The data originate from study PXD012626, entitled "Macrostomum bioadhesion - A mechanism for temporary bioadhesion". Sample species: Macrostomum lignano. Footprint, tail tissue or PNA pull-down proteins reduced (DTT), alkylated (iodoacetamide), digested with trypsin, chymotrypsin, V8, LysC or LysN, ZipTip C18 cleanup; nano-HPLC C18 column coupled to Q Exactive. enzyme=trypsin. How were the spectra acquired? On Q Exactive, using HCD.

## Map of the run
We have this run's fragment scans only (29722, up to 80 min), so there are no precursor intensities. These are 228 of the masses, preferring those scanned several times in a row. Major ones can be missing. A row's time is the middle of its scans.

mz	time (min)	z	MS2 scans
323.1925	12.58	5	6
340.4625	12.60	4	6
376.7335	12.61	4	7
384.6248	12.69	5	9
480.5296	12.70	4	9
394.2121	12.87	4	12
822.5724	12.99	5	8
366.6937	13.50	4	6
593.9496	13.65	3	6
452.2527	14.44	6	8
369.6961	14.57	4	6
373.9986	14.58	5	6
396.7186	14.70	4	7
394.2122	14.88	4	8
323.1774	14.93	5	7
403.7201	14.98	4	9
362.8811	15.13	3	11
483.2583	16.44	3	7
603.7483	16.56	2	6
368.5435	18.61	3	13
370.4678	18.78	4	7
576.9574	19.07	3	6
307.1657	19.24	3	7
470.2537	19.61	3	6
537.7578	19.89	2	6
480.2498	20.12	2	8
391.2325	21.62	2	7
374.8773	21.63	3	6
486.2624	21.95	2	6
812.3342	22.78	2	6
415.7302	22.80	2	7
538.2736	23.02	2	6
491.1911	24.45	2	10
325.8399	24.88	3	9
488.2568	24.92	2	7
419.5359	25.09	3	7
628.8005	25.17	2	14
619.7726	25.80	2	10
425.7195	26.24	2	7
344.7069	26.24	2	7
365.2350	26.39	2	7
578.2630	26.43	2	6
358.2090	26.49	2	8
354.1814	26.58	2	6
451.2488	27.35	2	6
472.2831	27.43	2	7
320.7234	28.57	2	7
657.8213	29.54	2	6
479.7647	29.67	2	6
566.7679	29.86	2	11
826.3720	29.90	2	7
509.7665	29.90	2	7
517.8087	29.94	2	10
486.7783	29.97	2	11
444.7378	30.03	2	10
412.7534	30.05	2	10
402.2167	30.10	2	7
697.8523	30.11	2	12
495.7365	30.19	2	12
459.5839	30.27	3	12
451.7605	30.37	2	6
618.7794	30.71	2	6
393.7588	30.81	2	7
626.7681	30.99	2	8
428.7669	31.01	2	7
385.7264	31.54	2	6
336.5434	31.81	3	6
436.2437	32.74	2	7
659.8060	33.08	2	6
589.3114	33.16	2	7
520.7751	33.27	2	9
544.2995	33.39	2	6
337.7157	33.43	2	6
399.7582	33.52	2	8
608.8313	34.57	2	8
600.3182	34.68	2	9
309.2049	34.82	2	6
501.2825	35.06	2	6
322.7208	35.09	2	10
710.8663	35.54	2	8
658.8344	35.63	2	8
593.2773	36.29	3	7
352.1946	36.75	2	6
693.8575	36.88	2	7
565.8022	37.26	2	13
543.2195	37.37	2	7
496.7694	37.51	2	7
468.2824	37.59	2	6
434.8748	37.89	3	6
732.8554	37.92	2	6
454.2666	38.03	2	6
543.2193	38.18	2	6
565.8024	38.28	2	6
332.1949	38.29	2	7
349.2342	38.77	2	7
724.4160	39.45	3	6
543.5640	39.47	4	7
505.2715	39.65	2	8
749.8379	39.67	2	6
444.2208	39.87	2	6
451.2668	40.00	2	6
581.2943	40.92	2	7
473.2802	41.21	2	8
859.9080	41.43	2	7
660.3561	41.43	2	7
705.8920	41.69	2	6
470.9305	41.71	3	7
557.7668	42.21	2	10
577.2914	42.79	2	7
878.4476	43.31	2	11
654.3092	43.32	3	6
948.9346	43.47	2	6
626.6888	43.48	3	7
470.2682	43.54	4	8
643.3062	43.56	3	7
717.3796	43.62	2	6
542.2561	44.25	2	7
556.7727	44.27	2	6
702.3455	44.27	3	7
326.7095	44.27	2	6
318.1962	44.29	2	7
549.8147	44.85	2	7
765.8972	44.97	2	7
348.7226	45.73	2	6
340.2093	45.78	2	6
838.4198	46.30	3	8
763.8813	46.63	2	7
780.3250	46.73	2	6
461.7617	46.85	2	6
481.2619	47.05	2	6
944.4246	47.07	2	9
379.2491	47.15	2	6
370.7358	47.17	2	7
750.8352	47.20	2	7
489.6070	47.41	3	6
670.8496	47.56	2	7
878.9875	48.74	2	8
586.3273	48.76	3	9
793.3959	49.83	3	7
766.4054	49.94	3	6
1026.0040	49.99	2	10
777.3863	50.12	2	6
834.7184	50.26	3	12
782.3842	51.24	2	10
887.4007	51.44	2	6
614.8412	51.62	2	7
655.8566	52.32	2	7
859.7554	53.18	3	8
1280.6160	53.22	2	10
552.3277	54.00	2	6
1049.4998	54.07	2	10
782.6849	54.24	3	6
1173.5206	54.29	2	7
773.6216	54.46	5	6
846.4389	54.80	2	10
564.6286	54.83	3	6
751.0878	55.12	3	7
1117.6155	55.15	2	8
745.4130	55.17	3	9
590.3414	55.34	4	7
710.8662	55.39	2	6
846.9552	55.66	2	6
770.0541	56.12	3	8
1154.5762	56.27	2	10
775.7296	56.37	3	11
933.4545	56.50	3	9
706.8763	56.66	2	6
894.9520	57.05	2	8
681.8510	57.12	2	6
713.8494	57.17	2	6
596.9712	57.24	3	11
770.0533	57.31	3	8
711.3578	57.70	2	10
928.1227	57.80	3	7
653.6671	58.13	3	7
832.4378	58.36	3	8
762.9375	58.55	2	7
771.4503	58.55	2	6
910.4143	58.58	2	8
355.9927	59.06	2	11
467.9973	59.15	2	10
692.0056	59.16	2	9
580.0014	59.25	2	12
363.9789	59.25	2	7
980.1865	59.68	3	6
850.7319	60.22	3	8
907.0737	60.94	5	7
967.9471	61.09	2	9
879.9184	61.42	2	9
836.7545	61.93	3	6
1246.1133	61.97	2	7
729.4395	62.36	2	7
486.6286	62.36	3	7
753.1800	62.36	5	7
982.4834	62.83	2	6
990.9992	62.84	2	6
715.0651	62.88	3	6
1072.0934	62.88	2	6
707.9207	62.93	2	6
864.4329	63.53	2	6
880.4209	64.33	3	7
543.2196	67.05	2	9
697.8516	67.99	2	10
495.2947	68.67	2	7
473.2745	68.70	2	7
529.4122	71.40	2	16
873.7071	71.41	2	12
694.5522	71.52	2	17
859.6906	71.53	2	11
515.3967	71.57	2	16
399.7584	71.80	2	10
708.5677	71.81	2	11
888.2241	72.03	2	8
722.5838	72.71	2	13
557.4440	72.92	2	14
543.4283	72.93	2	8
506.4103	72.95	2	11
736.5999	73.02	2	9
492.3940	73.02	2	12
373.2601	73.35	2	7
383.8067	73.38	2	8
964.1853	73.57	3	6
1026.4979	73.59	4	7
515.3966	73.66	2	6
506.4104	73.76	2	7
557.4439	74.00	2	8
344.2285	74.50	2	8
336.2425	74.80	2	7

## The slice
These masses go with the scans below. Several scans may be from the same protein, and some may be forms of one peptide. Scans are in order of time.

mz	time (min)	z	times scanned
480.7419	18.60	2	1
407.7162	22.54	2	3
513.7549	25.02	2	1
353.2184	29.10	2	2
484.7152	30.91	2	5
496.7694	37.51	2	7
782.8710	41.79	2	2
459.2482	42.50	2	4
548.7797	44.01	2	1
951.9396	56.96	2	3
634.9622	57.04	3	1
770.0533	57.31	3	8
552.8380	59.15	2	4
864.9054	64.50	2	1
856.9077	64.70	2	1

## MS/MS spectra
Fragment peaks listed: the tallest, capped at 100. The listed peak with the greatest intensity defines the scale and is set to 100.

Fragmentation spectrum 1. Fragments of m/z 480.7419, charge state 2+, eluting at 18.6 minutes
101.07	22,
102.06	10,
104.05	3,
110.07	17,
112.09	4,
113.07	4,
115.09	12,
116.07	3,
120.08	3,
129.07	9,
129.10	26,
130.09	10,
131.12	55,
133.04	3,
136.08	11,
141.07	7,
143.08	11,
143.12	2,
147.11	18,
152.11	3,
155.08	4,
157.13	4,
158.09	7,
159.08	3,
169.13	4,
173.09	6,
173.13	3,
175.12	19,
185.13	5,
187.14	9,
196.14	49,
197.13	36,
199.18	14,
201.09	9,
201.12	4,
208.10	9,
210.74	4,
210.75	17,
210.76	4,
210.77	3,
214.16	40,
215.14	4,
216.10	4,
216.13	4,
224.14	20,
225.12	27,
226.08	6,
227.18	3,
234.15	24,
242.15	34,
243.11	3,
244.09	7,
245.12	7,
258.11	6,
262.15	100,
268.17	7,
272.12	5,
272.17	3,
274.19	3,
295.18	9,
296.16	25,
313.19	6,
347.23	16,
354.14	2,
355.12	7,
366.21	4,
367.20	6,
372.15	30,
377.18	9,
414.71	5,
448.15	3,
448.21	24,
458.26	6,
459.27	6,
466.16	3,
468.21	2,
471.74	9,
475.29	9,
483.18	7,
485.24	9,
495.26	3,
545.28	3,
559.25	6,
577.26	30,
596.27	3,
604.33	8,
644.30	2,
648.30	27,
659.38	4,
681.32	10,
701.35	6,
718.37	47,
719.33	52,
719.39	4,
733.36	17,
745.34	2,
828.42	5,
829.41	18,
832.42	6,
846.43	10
Assignments:
175.12: y1 +R
262.15: y2 +S
377.18: y3 +D
448.21: y4 +A
577.26: y5 +E
648.30: y6 +A
719.33: y7 +A
832.42: y8 +L
242.15: b2 +QL
313.19: b3 +A
158.09: y1-NH3
245.12: y2-NH3
216.10: y4-NH3(2+)
559.25: y5-H2O
224.14: b2-H2O
225.12: b2-NH3
295.18: b3-H2O
296.16: b3-NH3
366.21: b4-H2O
367.20: b4-NH3
495.26: b5-H2O
681.32: b7-H2O
101.07: a1
214.16: a2
471.74: precursor-H2O(2+)
115.09: int(AA-CO)
143.08: int(AA)
157.13: int(LA-CO)
173.09: int(AE-CO)
185.13: int(LA)
201.09: int(AE)
272.12: int(AAE)
102.06: imm(E)
112.09: imm(R-NH3)
ID: QLAAEADSR
Match confidence: high
Protein: UspA domain-containing protein (BOX15_Mlig014986g2, A0A267H2W9)
Another precursor seems to contribute: LQNEQLSK/2 at m/z 480.26, with y1 147.11, y2 234.15, y3 347.23, y4 475.29, b4 485.24, y5 604.33, y6 718.37, y7 846.43

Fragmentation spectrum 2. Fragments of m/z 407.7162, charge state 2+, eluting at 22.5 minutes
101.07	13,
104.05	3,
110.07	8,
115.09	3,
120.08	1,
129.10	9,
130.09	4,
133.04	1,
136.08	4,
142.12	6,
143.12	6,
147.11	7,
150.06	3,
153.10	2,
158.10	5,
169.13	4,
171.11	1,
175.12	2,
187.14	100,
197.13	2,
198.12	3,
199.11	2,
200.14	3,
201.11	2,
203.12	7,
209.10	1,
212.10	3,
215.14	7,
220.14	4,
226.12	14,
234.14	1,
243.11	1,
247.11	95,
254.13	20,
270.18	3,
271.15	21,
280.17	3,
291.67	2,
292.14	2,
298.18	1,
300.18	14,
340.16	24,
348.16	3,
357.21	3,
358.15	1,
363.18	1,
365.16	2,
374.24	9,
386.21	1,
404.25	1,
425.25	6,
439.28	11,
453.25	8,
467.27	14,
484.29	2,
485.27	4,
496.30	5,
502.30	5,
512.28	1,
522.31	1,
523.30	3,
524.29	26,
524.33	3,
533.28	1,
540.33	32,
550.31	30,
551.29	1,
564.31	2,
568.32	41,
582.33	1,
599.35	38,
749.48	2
Assignments:
150.06: y1 +M
247.11: y2 +P
348.16: y3 +T
271.15: b2 +NR
467.27: b4 +PV
568.32: b5 +T
254.13: b2-NH3
550.31: b5-H2O
551.29: b5-NH3
439.28: a4
540.33: a5
280.17: int(PVT-H2O)
298.18: int(PVT)
104.05: imm(M)
ID: NRPVTPM
Match confidence: fairly high
Protein: Glutathione transferase (BOX15_Mlig021791g1, A0A267GZD7)

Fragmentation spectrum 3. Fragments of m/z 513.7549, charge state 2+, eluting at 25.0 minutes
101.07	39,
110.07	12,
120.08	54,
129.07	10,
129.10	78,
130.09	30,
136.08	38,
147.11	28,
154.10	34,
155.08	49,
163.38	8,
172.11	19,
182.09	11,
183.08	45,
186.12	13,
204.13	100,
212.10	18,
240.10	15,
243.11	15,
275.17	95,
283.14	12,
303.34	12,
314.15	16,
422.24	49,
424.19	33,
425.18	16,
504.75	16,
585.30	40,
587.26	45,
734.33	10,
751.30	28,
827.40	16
Assignments:
147.11: y1 +K
204.13: y2 +G
275.17: y3 +A
422.24: y4 +F
585.30: y5 +Y
827.40: y8 +GGQ
314.15: b4
129.10: y1-H2O
130.09: y1-NH3
186.12: y2-H2O
182.09: b2-H2O
183.08: b2-NH3
240.10: b3-NH3
424.19: b5-H2O
425.18: b5-NH3
587.26: b6-H2O
734.33: b7-H2O
101.07: a1
172.11: a2
504.75: precursor-H2O(2+)
129.07: int(AG)
243.11: int(GGQ)
120.08: imm(F)
136.08: imm(Y)
ID: QAGGQYFAGK
Match confidence: high
Protein: Glutathione transferase (BOX15_Mlig021791g1, A0A267GZD7)

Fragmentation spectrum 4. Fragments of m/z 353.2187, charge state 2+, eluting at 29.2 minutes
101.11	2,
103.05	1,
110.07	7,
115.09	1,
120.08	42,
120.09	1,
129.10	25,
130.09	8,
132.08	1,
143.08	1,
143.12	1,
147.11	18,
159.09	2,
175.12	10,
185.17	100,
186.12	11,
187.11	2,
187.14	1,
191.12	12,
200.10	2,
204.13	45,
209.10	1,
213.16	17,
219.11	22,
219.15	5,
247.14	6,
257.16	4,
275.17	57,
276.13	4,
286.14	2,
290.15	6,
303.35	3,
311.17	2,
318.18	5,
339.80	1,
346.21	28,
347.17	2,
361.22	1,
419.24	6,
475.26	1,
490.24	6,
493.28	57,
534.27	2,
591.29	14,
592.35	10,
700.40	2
Assignments:
147.11: y1 +K
204.13: y2 +G
275.17: y3 +A
346.21: y4 +A
493.28: y5 +F
247.14: y5(2+)
592.35: y6 +V
213.16: b2 +LV
129.10: y1-H2O
130.09: y1-NH3
186.12: y2-H2O
187.11: y2-NH3
257.16: y3-H2O
185.17: a2
115.09: int(AA-CO)
143.08: int(AA)
191.12: int(FA-CO)
200.10: int(AAG)
219.11: int(FA)
290.15: int(FAA)
318.18: int(VFA)
347.17: int(FAAG)
101.11: imm(K)
120.08: imm(F)
ID: LVFAAGK
Match confidence: high
Protein: Glutathione transferase (BOX15_Mlig021791g1, A0A267GZD7)

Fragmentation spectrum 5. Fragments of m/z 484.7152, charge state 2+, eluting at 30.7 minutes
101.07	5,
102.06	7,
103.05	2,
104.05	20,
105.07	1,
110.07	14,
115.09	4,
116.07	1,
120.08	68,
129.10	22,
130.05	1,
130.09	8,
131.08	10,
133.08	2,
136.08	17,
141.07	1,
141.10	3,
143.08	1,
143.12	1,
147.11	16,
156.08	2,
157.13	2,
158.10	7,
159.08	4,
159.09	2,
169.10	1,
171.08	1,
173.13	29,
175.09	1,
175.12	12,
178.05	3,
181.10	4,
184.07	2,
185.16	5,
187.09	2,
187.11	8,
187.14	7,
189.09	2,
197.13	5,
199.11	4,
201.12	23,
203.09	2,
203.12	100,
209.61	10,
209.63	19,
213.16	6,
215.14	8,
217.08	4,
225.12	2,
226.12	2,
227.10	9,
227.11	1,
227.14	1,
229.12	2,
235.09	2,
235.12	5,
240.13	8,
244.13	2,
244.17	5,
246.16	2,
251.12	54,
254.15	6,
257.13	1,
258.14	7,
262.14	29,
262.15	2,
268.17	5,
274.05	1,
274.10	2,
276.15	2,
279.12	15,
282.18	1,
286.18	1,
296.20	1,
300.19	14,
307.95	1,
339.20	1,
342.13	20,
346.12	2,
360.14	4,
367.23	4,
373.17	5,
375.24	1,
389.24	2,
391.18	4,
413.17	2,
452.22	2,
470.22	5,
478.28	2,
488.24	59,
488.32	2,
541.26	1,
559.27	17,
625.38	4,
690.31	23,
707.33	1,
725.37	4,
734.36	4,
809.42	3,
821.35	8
Assignments:
147.11: y1 +K
262.14: y2 +D
391.18: y3 +E
488.24: y4 +P
559.27: y5 +A
690.31: y6 +M
821.35: y7 +M
279.12: b2 +FM
129.10: y1-H2O
130.09: y1-NH3
244.13: y2-H2O
373.17: y3-H2O
470.22: y4-H2O
541.26: y5-H2O
251.12: a2
342.13: int(PED)
413.17: int(APED)
102.06: imm(E)
104.05: imm(M)
120.08: imm(F)
ID: FMMAPEDK
Match confidence: high
Protein: Glutathione transferase (BOX15_Mlig021791g1, A0A267GZD7)

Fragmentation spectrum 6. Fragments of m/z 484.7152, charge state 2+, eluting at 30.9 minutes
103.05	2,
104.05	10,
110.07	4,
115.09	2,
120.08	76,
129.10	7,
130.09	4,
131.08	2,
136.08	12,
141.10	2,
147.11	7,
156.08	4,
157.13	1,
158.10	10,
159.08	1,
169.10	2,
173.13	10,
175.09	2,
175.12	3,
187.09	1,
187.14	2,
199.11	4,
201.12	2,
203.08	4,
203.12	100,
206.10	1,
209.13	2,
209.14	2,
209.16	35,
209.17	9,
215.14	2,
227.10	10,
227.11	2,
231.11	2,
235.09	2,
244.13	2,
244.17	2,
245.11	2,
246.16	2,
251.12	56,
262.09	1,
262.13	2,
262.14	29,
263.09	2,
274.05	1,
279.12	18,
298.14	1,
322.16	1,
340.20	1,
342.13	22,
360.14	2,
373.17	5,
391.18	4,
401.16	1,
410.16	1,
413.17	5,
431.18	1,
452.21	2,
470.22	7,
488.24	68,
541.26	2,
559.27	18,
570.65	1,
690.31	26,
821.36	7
Same precursor as scan 5 and at about the same time. The peaks in common include scan 5's b2, y1, y2, y3, y4, y5, y6 and y7.
Assignments:
147.11: y1 +K
262.14: y2 +D
391.18: y3 +E
488.24: y4 +P
559.27: y5 +A
690.31: y6 +M
821.36: y7 +M
279.12: b2 +FM
410.16: b3 +M
129.10: y1-H2O
130.09: y1-NH3
244.13: y2-H2O
245.11: y2-NH3
373.17: y3-H2O
470.22: y4-H2O
541.26: y5-H2O
251.12: a2
141.10: int(AP-CO)
169.10: int(AP)
175.09: int(MA-CO)
199.11: int(PE-CO)
203.08: int(MA)
227.10: int(PE)
235.09: int(MM-CO)
263.09: int(MM)
298.14: int(APE)
342.13: int(PED)
413.17: int(APED)
431.18: int(MMAP)
104.05: imm(M)
120.08: imm(F)
ID: FMMAPEDK
Match confidence: high
Protein: Glutathione transferase (BOX15_Mlig021791g1, A0A267GZD7)

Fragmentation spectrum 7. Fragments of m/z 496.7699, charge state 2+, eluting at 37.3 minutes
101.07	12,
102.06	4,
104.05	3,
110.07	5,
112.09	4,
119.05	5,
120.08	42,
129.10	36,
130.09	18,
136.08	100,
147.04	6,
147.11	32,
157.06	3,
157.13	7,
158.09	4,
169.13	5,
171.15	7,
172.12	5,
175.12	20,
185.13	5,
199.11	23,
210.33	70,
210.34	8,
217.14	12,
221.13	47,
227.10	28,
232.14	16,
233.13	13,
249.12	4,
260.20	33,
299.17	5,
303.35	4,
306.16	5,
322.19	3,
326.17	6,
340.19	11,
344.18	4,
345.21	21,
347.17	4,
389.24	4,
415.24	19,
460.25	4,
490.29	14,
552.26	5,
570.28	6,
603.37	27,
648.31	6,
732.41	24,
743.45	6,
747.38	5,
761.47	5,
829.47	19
Assignments:
147.11: y1 +K
260.20: y2 +L
389.24: y3 +E
490.29: y4 +T
603.37: y5 +L
732.41: y6 +E
829.47: y7 +P
415.24: y7(2+)
129.10: y1-H2O
130.09: y1-NH3
233.13: a2
326.17: int(ELT-H2O)
340.19: int(PEL)
344.18: int(ELT)
570.28: int(PELTE)
102.06: imm(E)
136.08: imm(Y)
ID: YPELTELK
Match confidence: high
Protein: Glutathione transferase (BOX15_Mlig021791g1, A0A267GZD7)

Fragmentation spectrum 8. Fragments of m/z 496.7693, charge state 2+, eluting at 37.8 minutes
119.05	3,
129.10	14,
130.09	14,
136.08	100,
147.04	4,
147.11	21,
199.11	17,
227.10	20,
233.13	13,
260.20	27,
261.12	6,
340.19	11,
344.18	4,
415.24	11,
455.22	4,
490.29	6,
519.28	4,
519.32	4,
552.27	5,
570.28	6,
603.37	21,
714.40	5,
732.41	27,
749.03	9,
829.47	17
The same precursor as scan 7. Recurring here: scan 7's y1, y2, y4, y5, y6, y7 and y7(2+).
Assignments:
147.11: y1 +K
260.20: y2 +L
490.29: y4 +TE
603.37: y5 +L
732.41: y6 +E
829.47: y7 +P
415.24: y7(2+)
261.12: b2 +YP
129.10: y1-H2O
130.09: y1-NH3
714.40: y6-H2O
233.13: a2
199.11: int(PE-CO)
227.10: int(PE)
340.19: int(PEL)
344.18: int(ELT)
570.28: int(PELTE)
136.08: imm(Y)
ID: YPELTELK
Match confidence: high
Protein: Glutathione transferase (BOX15_Mlig021791g1, A0A267GZD7)

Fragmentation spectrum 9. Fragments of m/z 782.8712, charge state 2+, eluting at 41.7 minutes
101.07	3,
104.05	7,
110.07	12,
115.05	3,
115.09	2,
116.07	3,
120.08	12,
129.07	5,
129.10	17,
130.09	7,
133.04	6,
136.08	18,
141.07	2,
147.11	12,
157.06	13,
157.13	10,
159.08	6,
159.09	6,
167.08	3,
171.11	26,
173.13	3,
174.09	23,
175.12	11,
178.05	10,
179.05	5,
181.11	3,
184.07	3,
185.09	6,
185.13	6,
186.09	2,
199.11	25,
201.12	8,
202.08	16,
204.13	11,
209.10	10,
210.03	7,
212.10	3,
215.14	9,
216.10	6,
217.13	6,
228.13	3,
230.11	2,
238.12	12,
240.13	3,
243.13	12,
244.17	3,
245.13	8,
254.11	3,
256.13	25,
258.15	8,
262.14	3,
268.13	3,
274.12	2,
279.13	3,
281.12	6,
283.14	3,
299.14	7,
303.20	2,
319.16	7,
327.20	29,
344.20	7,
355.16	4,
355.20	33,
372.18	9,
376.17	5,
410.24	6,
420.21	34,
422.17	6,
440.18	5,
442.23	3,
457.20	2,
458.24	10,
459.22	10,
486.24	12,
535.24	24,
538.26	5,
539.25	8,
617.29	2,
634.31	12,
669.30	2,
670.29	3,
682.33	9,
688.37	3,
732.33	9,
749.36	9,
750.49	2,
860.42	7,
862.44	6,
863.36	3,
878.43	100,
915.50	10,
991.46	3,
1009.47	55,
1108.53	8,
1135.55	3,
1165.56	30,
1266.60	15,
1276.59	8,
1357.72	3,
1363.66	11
Assignments:
147.11: y1 +K
262.14: y2 +D
319.16: y3 +G
420.21: y4 +T
535.24: y5 +D
634.31: y6 +V
878.43: y8 +PF
1009.47: y9 +M
1108.53: y10 +V
1165.56: y11 +G
1266.60: y12 +T
1363.66: y13 +P
682.33: y13(2+)
202.08: b2 +NS
299.14: b3 +P
457.20: b5 +TG
129.10: y1-H2O
130.09: y1-NH3
860.42: y8-H2O
991.46: y9-H2O
184.07: b2-H2O
281.12: b3-H2O
440.18: b5-NH3
538.26: b6-H2O
539.25: b6-NH3
669.30: b7-H2O
670.29: b7-NH3
174.09: a2
141.07: int(TG-H2O)
159.08: int(TG)
167.08: int(SP-H2O)
171.11: int(PT-CO)
185.09: int(SP)
199.11: int(PT)
217.13: int(PF-CO)
238.12: int(PTG-H2O)
240.13: int(TGV-H2O)
245.13: int(PF)
256.13: int(PTG)
258.15: int(TGV)
344.20: int(PFV)
355.20: int(PTGV)
376.17: int(MPF)
459.22: int(PFVD)
486.24: int(PTGVM)
617.29: int(PFVDTG)
104.05: imm(M)
120.08: imm(F)
ID: NSPTGVMPFVDTGDK
Match confidence: high
Protein: Glutathione transferase (BOX15_Mlig021791g1, A0A267GZD7)

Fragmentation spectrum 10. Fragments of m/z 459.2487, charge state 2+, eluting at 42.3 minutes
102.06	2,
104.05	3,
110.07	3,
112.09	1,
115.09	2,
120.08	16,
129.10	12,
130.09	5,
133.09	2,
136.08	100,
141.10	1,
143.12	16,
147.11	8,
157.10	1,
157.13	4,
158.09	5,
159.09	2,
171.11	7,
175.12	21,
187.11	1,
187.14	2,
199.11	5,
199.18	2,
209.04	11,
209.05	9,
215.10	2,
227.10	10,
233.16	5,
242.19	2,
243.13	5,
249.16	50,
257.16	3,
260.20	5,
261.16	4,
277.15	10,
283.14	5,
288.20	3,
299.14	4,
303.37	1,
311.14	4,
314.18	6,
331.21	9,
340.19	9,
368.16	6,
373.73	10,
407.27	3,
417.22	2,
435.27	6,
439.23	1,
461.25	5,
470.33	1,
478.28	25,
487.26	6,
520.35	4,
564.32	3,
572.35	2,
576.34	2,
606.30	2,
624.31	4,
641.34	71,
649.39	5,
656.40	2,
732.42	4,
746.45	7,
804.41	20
Assignments:
175.12: y1 +R
331.21: y3 +GV
478.28: y4 +F
641.34: y5 +Y
804.41: y6 +Y
277.15: b2 +LY
158.09: y1-NH3
257.16: y2-NH3
314.18: y3-NH3
461.25: y4-NH3
624.31: y5-NH3
249.16: a2
129.10: int(GV-CO)
157.10: int(GV)
283.14: int(YF-CO)
311.14: int(YF)
368.16: int(YFG)
112.09: imm(R-NH3)
120.08: imm(F)
136.08: imm(Y)
ID: LYYFGVR
Match confidence: high
Protein: Glutathione transferase (BOX15_Mlig021791g1, A0A267GZD7)

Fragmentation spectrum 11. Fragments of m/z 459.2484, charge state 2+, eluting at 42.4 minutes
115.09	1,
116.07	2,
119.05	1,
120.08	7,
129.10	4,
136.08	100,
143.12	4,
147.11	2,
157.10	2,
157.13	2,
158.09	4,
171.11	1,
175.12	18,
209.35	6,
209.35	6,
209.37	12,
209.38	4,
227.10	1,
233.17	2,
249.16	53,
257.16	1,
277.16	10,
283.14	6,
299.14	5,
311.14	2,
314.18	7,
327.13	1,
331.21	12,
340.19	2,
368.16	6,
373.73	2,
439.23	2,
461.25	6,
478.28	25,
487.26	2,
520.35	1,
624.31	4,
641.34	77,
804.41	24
Same precursor as scan 10 and at about the same time. Recurring here: scan 10's b2, y1, y3, y4, y5 and y6.
Assignments:
175.12: y1 +R
331.21: y3 +GV
478.28: y4 +F
641.34: y5 +Y
804.41: y6 +Y
277.16: b2 +LY
158.09: y1-NH3
257.16: y2-NH3
314.18: y3-NH3
461.25: y4-NH3
624.31: y5-NH3
249.16: a2
129.10: int(GV-CO)
157.10: int(GV)
283.14: int(YF-CO)
299.14: int(YY-CO)
311.14: int(YF)
327.13: int(YY)
368.16: int(YFG)
120.08: imm(F)
136.08: imm(Y)
ID: LYYFGVR
Match confidence: high
Protein: Glutathione transferase (BOX15_Mlig021791g1, A0A267GZD7)

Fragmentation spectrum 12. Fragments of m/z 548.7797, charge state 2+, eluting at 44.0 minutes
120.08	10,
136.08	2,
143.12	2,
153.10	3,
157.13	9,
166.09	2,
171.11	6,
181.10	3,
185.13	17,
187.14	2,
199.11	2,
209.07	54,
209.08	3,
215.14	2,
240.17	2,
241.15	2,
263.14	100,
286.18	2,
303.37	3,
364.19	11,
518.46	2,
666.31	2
Assignments: -
ID: none found

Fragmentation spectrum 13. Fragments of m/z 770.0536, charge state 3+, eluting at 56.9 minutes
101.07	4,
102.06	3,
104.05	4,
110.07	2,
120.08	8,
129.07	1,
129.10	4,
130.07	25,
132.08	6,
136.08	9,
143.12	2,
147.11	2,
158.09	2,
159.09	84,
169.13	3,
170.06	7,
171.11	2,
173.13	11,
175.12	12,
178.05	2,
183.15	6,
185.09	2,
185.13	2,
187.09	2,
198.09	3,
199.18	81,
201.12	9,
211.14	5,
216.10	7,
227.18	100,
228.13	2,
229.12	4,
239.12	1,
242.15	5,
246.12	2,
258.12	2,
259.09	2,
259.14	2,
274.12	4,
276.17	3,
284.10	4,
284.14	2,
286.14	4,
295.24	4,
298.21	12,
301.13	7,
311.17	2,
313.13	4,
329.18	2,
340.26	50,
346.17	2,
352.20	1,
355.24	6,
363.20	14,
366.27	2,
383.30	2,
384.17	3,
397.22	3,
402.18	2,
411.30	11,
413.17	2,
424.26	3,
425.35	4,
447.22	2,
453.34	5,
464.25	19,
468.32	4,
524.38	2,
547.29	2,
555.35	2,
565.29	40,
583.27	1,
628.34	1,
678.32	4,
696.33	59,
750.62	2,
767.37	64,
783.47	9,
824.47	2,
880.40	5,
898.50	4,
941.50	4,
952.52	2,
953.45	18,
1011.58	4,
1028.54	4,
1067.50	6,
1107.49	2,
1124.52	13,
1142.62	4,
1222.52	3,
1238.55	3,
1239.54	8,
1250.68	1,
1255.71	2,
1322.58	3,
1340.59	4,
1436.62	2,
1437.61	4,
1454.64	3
Assignments: -
ID: no reliable match

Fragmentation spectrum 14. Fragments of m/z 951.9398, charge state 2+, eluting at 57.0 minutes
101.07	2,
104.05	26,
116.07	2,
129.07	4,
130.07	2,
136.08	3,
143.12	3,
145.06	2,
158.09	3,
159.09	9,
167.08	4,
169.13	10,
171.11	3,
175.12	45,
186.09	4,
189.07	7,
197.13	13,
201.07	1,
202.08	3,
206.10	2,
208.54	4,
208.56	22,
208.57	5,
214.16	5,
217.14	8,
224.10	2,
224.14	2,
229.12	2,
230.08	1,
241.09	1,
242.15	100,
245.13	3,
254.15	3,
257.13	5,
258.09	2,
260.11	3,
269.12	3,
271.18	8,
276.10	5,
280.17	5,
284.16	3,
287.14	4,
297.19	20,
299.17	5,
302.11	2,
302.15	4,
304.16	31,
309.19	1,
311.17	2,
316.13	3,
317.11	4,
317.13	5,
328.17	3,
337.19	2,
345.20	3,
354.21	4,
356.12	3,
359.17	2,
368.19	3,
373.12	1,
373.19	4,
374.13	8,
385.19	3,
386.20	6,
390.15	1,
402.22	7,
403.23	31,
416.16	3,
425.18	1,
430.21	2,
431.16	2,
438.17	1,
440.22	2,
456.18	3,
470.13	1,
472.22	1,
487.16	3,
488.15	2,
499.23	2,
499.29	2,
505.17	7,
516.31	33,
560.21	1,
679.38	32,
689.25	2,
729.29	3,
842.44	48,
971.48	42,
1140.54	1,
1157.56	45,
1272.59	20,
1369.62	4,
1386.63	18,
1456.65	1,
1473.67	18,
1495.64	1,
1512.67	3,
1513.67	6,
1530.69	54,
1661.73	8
Assignments:
175.12: y1 +R
304.16: y2 +E
403.23: y3 +V
516.31: y4 +L
679.38: y5 +Y
842.44: y6 +Y
971.48: y7 +E
1157.56: y8 +W
1272.59: y9 +D
1386.63: y10 +N
1473.67: y11 +S
1530.69: y12 +G
1661.73: y13 +M
129.07: b2 +AG
242.15: b3 +L
373.19: b4 +M
430.21: b5 +G
158.09: y1-NH3
287.14: y2-NH3
386.20: y3-NH3
499.29: y4-NH3
1140.54: y8-NH3
1369.62: y10-NH3
1456.65: y11-NH3
1512.67: y12-H2O
1513.67: y12-NH3
224.14: b3-H2O
499.23: b6-H2O
729.29: b8-NH3
101.07: a2
214.16: a3
345.20: a4
402.22: a5
143.12: int(GL-CO)
145.06: int(GS)
171.11: int(GL)
189.07: int(MG)
202.08: int(SN)
217.14: int(LM-CO)
229.12: int(VE)
230.08: int(ND)
245.13: int(LM)
258.09: int(MGS-H2O)
276.10: int(MGS)
302.11: int(DW)
302.15: int(GLM)
316.13: int(WE)
317.11: int(SND)
359.17: int(GLMG)
374.13: int(GSND)
390.15: int(MGSN)
416.16: int(NDW)
431.16: int(DWE)
438.17: int(EYY-H2O)
440.22: int(YYL)
456.18: int(EYY)
104.05: imm(M)
136.08: imm(Y)
159.09: imm(W)
ID: AGLMGSNDWEYYLVER
Match confidence: high
Protein: Glutathione transferase (BOX15_Mlig021791g1, A0A267GZD7)

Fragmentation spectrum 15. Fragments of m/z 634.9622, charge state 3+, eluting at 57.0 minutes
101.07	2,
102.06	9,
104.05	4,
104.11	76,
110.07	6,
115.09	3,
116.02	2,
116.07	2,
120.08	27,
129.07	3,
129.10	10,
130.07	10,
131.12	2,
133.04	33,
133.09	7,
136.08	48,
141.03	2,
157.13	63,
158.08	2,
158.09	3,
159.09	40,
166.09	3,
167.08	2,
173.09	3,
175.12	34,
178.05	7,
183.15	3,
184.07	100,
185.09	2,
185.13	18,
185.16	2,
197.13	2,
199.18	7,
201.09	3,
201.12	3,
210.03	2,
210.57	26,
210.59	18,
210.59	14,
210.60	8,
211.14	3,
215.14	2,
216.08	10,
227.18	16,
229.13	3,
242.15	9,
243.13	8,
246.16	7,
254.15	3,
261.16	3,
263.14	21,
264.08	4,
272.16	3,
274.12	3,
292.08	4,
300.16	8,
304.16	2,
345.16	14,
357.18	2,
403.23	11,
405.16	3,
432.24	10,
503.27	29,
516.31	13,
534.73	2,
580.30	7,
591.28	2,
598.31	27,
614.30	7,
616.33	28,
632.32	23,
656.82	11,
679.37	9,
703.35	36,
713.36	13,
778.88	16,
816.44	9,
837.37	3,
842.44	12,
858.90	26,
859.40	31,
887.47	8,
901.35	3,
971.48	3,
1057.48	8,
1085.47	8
The same neutral mass as scan 14, at another charge and at about the same time. Shared peaks include that scan's b3, y1, y2, y3, y4, y5, y6 and y7.
Assignments:
175.12: y1 +R
304.16: y2 +E
403.23: y3 +V
516.31: y4 +L
679.37: y5 +Y
842.44: y6 +Y
971.48: y7 +E
129.07: b2 +AG
242.15: b3 +L
158.09: y1-NH3
101.07: a2
102.06: imm(E)
104.05: imm(M)
136.08: imm(Y)
159.09: imm(W)
ID: AGLMGSNDWEYYLVER
Match confidence: high
Protein: Glutathione transferase (BOX15_Mlig021791g1, A0A267GZD7)

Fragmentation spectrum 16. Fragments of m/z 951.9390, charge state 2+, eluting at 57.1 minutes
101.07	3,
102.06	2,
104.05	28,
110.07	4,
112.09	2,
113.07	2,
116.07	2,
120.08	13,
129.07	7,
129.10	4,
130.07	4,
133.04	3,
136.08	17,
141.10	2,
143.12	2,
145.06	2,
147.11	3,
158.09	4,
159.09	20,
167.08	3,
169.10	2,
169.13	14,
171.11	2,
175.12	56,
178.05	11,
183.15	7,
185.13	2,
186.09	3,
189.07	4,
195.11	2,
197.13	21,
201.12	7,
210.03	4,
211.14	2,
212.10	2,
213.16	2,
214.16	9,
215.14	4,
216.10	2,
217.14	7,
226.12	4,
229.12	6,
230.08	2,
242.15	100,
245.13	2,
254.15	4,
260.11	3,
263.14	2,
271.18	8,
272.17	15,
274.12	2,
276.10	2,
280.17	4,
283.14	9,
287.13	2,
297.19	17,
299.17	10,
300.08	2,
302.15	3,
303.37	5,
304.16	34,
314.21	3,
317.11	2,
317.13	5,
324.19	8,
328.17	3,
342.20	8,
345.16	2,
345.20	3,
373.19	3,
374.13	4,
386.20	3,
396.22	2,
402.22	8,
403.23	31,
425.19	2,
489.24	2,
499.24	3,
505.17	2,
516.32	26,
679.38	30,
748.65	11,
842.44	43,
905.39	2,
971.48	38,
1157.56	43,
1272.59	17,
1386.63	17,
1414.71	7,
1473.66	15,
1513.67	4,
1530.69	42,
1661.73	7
The same neutral mass as scan 15, at another charge and at about the same time. Recurring here: scan 15's b3, y1, y2, y3, y4, y5, y6 and y7.
Assignments:
175.12: y1 +R
304.16: y2 +E
403.23: y3 +V
516.32: y4 +L
679.38: y5 +Y
842.44: y6 +Y
971.48: y7 +E
1157.56: y8 +W
1272.59: y9 +D
1386.63: y10 +N
1473.66: y11 +S
1530.69: y12 +G
1661.73: y13 +M
129.07: b2 +AG
242.15: b3 +L
373.19: b4 +M
158.09: y1-NH3
287.13: y2-NH3
386.20: y3-NH3
1513.67: y12-NH3
499.24: b6-H2O
101.07: a2
214.16: a3
345.20: a4
143.12: int(GL-CO)
145.06: int(GS)
171.11: int(GL)
189.07: int(MG)
201.12: int(VE-CO)
213.16: int(LV)
217.14: int(LM-CO)
229.12: int(VE)
230.08: int(ND)
245.13: int(LM)
276.10: int(MGS)
302.15: int(GLM)
317.11: int(SND)
324.19: int(LVE-H2O)
342.20: int(LVE)
374.13: int(GSND)
102.06: imm(E)
104.05: imm(M)
112.09: imm(R-NH3)
136.08: imm(Y)
159.09: imm(W)
ID: AGLMGSNDWEYYLVER
Match confidence: high
Protein: Glutathione transferase (BOX15_Mlig021791g1, A0A267GZD7)

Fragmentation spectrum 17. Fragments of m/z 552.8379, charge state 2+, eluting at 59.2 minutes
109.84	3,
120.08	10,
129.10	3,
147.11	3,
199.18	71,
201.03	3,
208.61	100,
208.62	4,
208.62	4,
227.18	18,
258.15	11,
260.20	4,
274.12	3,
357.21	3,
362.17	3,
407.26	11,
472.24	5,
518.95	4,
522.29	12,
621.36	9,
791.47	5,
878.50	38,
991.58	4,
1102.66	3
Assignments:
147.11: y1 +K
260.20: y2 +L
407.26: y3 +F
522.29: y4 +D
621.36: y5 +V
791.47: y7 +GL
878.50: y8 +S
991.58: y9 +L
227.18: b2 +LL
129.10: y1-H2O
199.18: a2
258.15: int(LSG)
357.21: int(SGLV)
362.17: int(VDF)
120.08: imm(F)
ID: LLSGLVDFLK
Match confidence: high
Protein: Glutathione transferase (BOX15_Mlig021791g1, A0A267GZD7)

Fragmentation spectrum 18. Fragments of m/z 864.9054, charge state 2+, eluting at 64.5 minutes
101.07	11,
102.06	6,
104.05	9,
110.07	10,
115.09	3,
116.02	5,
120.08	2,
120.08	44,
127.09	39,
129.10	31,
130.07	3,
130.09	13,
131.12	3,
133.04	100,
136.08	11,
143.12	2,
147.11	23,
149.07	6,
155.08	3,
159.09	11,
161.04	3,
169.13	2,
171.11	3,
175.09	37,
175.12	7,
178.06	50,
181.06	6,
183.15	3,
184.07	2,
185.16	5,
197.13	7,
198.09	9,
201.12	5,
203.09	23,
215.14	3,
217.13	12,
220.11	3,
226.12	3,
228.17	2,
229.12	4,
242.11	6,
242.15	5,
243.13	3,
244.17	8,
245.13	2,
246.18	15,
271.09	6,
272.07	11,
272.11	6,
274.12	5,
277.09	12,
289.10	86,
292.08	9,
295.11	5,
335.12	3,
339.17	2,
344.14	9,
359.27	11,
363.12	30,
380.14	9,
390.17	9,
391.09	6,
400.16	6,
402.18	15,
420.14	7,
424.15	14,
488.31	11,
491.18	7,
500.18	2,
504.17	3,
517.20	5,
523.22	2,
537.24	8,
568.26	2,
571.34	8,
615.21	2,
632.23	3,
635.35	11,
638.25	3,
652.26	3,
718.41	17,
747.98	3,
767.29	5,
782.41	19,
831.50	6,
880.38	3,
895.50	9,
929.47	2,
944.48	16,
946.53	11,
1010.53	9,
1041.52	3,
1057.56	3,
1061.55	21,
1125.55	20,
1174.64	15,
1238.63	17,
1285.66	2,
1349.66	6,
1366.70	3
Assignments:
147.11: y1 +K
246.18: y2 +V
359.27: y3 +L
488.31: y4 +E
635.35: y5 +M(+15.99)
782.41: y6 +F
895.50: y7 +I
1010.53: y8 +D
1125.55: y9 +D
1238.63: y10 +L
1366.70: y11 +Q
203.09: b2 +AM
363.12: b3 +C(+57.02)
491.18: b4 +Q
129.10: y1-H2O
130.09: y1-NH3
228.17: y2-H2O
571.34: y5-CH4SO
718.41: y6-CH4SO
831.50: y7-CH4SO
946.53: y8-CH4SO
1061.55: y9-CH4SO
1174.64: y10-CH4SO
1349.66: y11-NH3
175.09: a2
335.12: a3
344.14: int(LDD)
390.17: int(M(+15.99)EL)
402.18: int(C(+57.02)QL)
420.14: int(MC(+57.02)Q)
424.15: int(FM(+15.99)E)
517.20: int(C(+57.02)QLD)
523.22: int(DIFM(+15.99))
537.24: int(IFM(+15.99)E)
101.07: imm(Q)
102.06: imm(E)
104.05: imm(M)
120.08: imm(F)
133.04: imm(C(cam))
ID: AMC(+57.02)QLDDIFM(+15.99)ELVK
Match confidence: high
Protein: Glutathione transferase (BOX15_Mlig021791g1, A0A267GZD7)

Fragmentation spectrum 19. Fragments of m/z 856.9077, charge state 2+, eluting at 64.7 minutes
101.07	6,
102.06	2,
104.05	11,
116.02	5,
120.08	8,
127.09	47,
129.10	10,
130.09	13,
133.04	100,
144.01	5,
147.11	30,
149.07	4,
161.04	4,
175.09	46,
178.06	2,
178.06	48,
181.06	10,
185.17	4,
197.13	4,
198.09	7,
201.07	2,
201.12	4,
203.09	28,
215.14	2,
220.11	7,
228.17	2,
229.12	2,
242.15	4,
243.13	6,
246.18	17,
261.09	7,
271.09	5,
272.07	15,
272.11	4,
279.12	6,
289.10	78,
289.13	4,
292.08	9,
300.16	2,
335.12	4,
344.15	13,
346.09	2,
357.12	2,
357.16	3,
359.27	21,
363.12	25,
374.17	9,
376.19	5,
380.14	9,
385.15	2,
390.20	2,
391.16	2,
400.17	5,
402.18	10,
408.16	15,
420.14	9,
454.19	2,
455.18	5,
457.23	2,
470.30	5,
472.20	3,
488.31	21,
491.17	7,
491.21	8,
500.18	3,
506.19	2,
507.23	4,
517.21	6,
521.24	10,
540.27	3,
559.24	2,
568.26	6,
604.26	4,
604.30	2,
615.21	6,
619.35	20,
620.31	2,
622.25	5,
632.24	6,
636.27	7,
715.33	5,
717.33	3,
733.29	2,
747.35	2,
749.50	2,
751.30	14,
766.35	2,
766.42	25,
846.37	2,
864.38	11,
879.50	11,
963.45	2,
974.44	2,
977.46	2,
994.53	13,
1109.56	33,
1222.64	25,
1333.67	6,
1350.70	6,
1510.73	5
Relative to scan 18, this peptide measures about 16.00 Da lighter. Shared peaks include that scan's b2, b3, b4, y1, y2, y3 and y4. Moved by the same mass: that scan's y5 to 619.35, y6 to 766.42, y7 to 879.50, y8 to 994.53, y9 to 1109.56.
Assignments:
147.11: y1 +K
246.18: y2 +V
359.27: y3 +L
488.31: y4 +E
619.35: y5 +M
766.42: y6 +F
879.50: y7 +I
994.53: y8 +D
1109.56: y9 +D
1222.64: y10 +L
1350.70: y11 +Q
1510.73: y12 +C(+57.02)
203.09: b2 +AM
363.12: b3 +C(+57.02)
491.17: b4 +Q
604.26: b5 +L
129.10: y1-H2O
130.09: y1-NH3
228.17: y2-H2O
470.30: y4-H2O
1333.67: y11-NH3
747.35: y12-NH3(2+)
175.09: a2
335.12: a3
344.15: int(LDD)
374.17: int(MEL)
376.19: int(DIF)
402.18: int(C(+57.02)QL)
408.16: int(FME)
420.14: int(MC(+57.02)Q)
457.23: int(LDDI)
472.20: int(QLDD)
491.21: int(DDIF)
507.23: int(DIFM)
517.21: int(C(+57.02)QLD)
521.24: int(IFME)
101.07: imm(Q)
102.06: imm(E)
104.05: imm(M)
120.08: imm(F)
133.04: imm(C(cam))
ID: AMC(+57.02)QLDDIFMELVK
Match confidence: high
Protein: Glutathione transferase (BOX15_Mlig021791g1, A0A267GZD7)

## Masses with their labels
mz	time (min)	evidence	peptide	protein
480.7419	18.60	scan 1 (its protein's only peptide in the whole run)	QLAAEADSR	UspA domain-containing protein (A0A267H2W9) (rests on one peptide)
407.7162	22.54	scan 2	NRPVTPM	Glutathione transferase (A0A267GZD7)
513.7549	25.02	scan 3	QAGGQYFAGK	Glutathione transferase (A0A267GZD7)
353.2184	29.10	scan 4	LVFAAGK	Glutathione transferase (A0A267GZD7)
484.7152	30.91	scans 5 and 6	FMMAPEDK	Glutathione transferase (A0A267GZD7)
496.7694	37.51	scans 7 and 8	YPELTELK	Glutathione transferase (A0A267GZD7)
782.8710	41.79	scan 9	NSPTGVMPFVDTGDK	Glutathione transferase (A0A267GZD7)
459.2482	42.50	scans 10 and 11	LYYFGVR	Glutathione transferase (A0A267GZD7)
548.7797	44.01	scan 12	unassigned	-
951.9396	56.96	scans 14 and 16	AGLMGSNDWEYYLVER	Glutathione transferase (A0A267GZD7)
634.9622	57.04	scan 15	AGLMGSNDWEYYLVER	Glutathione transferase (A0A267GZD7)
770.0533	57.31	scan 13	unassigned	-
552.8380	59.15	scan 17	LLSGLVDFLK	Glutathione transferase (A0A267GZD7)
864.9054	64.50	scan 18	AMC(+57.02)QLDDIFM(+15.99)ELVK	Glutathione transferase (A0A267GZD7)
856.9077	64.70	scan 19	AMC(+57.02)QLDDIFMELVK	Glutathione transferase (A0A267GZD7)

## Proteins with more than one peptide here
- Scans 2, 3, 4, 5, 6, 7, 8, 9, 10, 11, 14, 15, 16, 17, 18 and 19: 10 peptides of Glutathione transferase (BOX15_Mlig021791g1, A0A267GZD7). These scans cover residues 8-14, 22-28, 47-61, 80-117, 133-152, 178-185 and 201-207 of its 207 residues.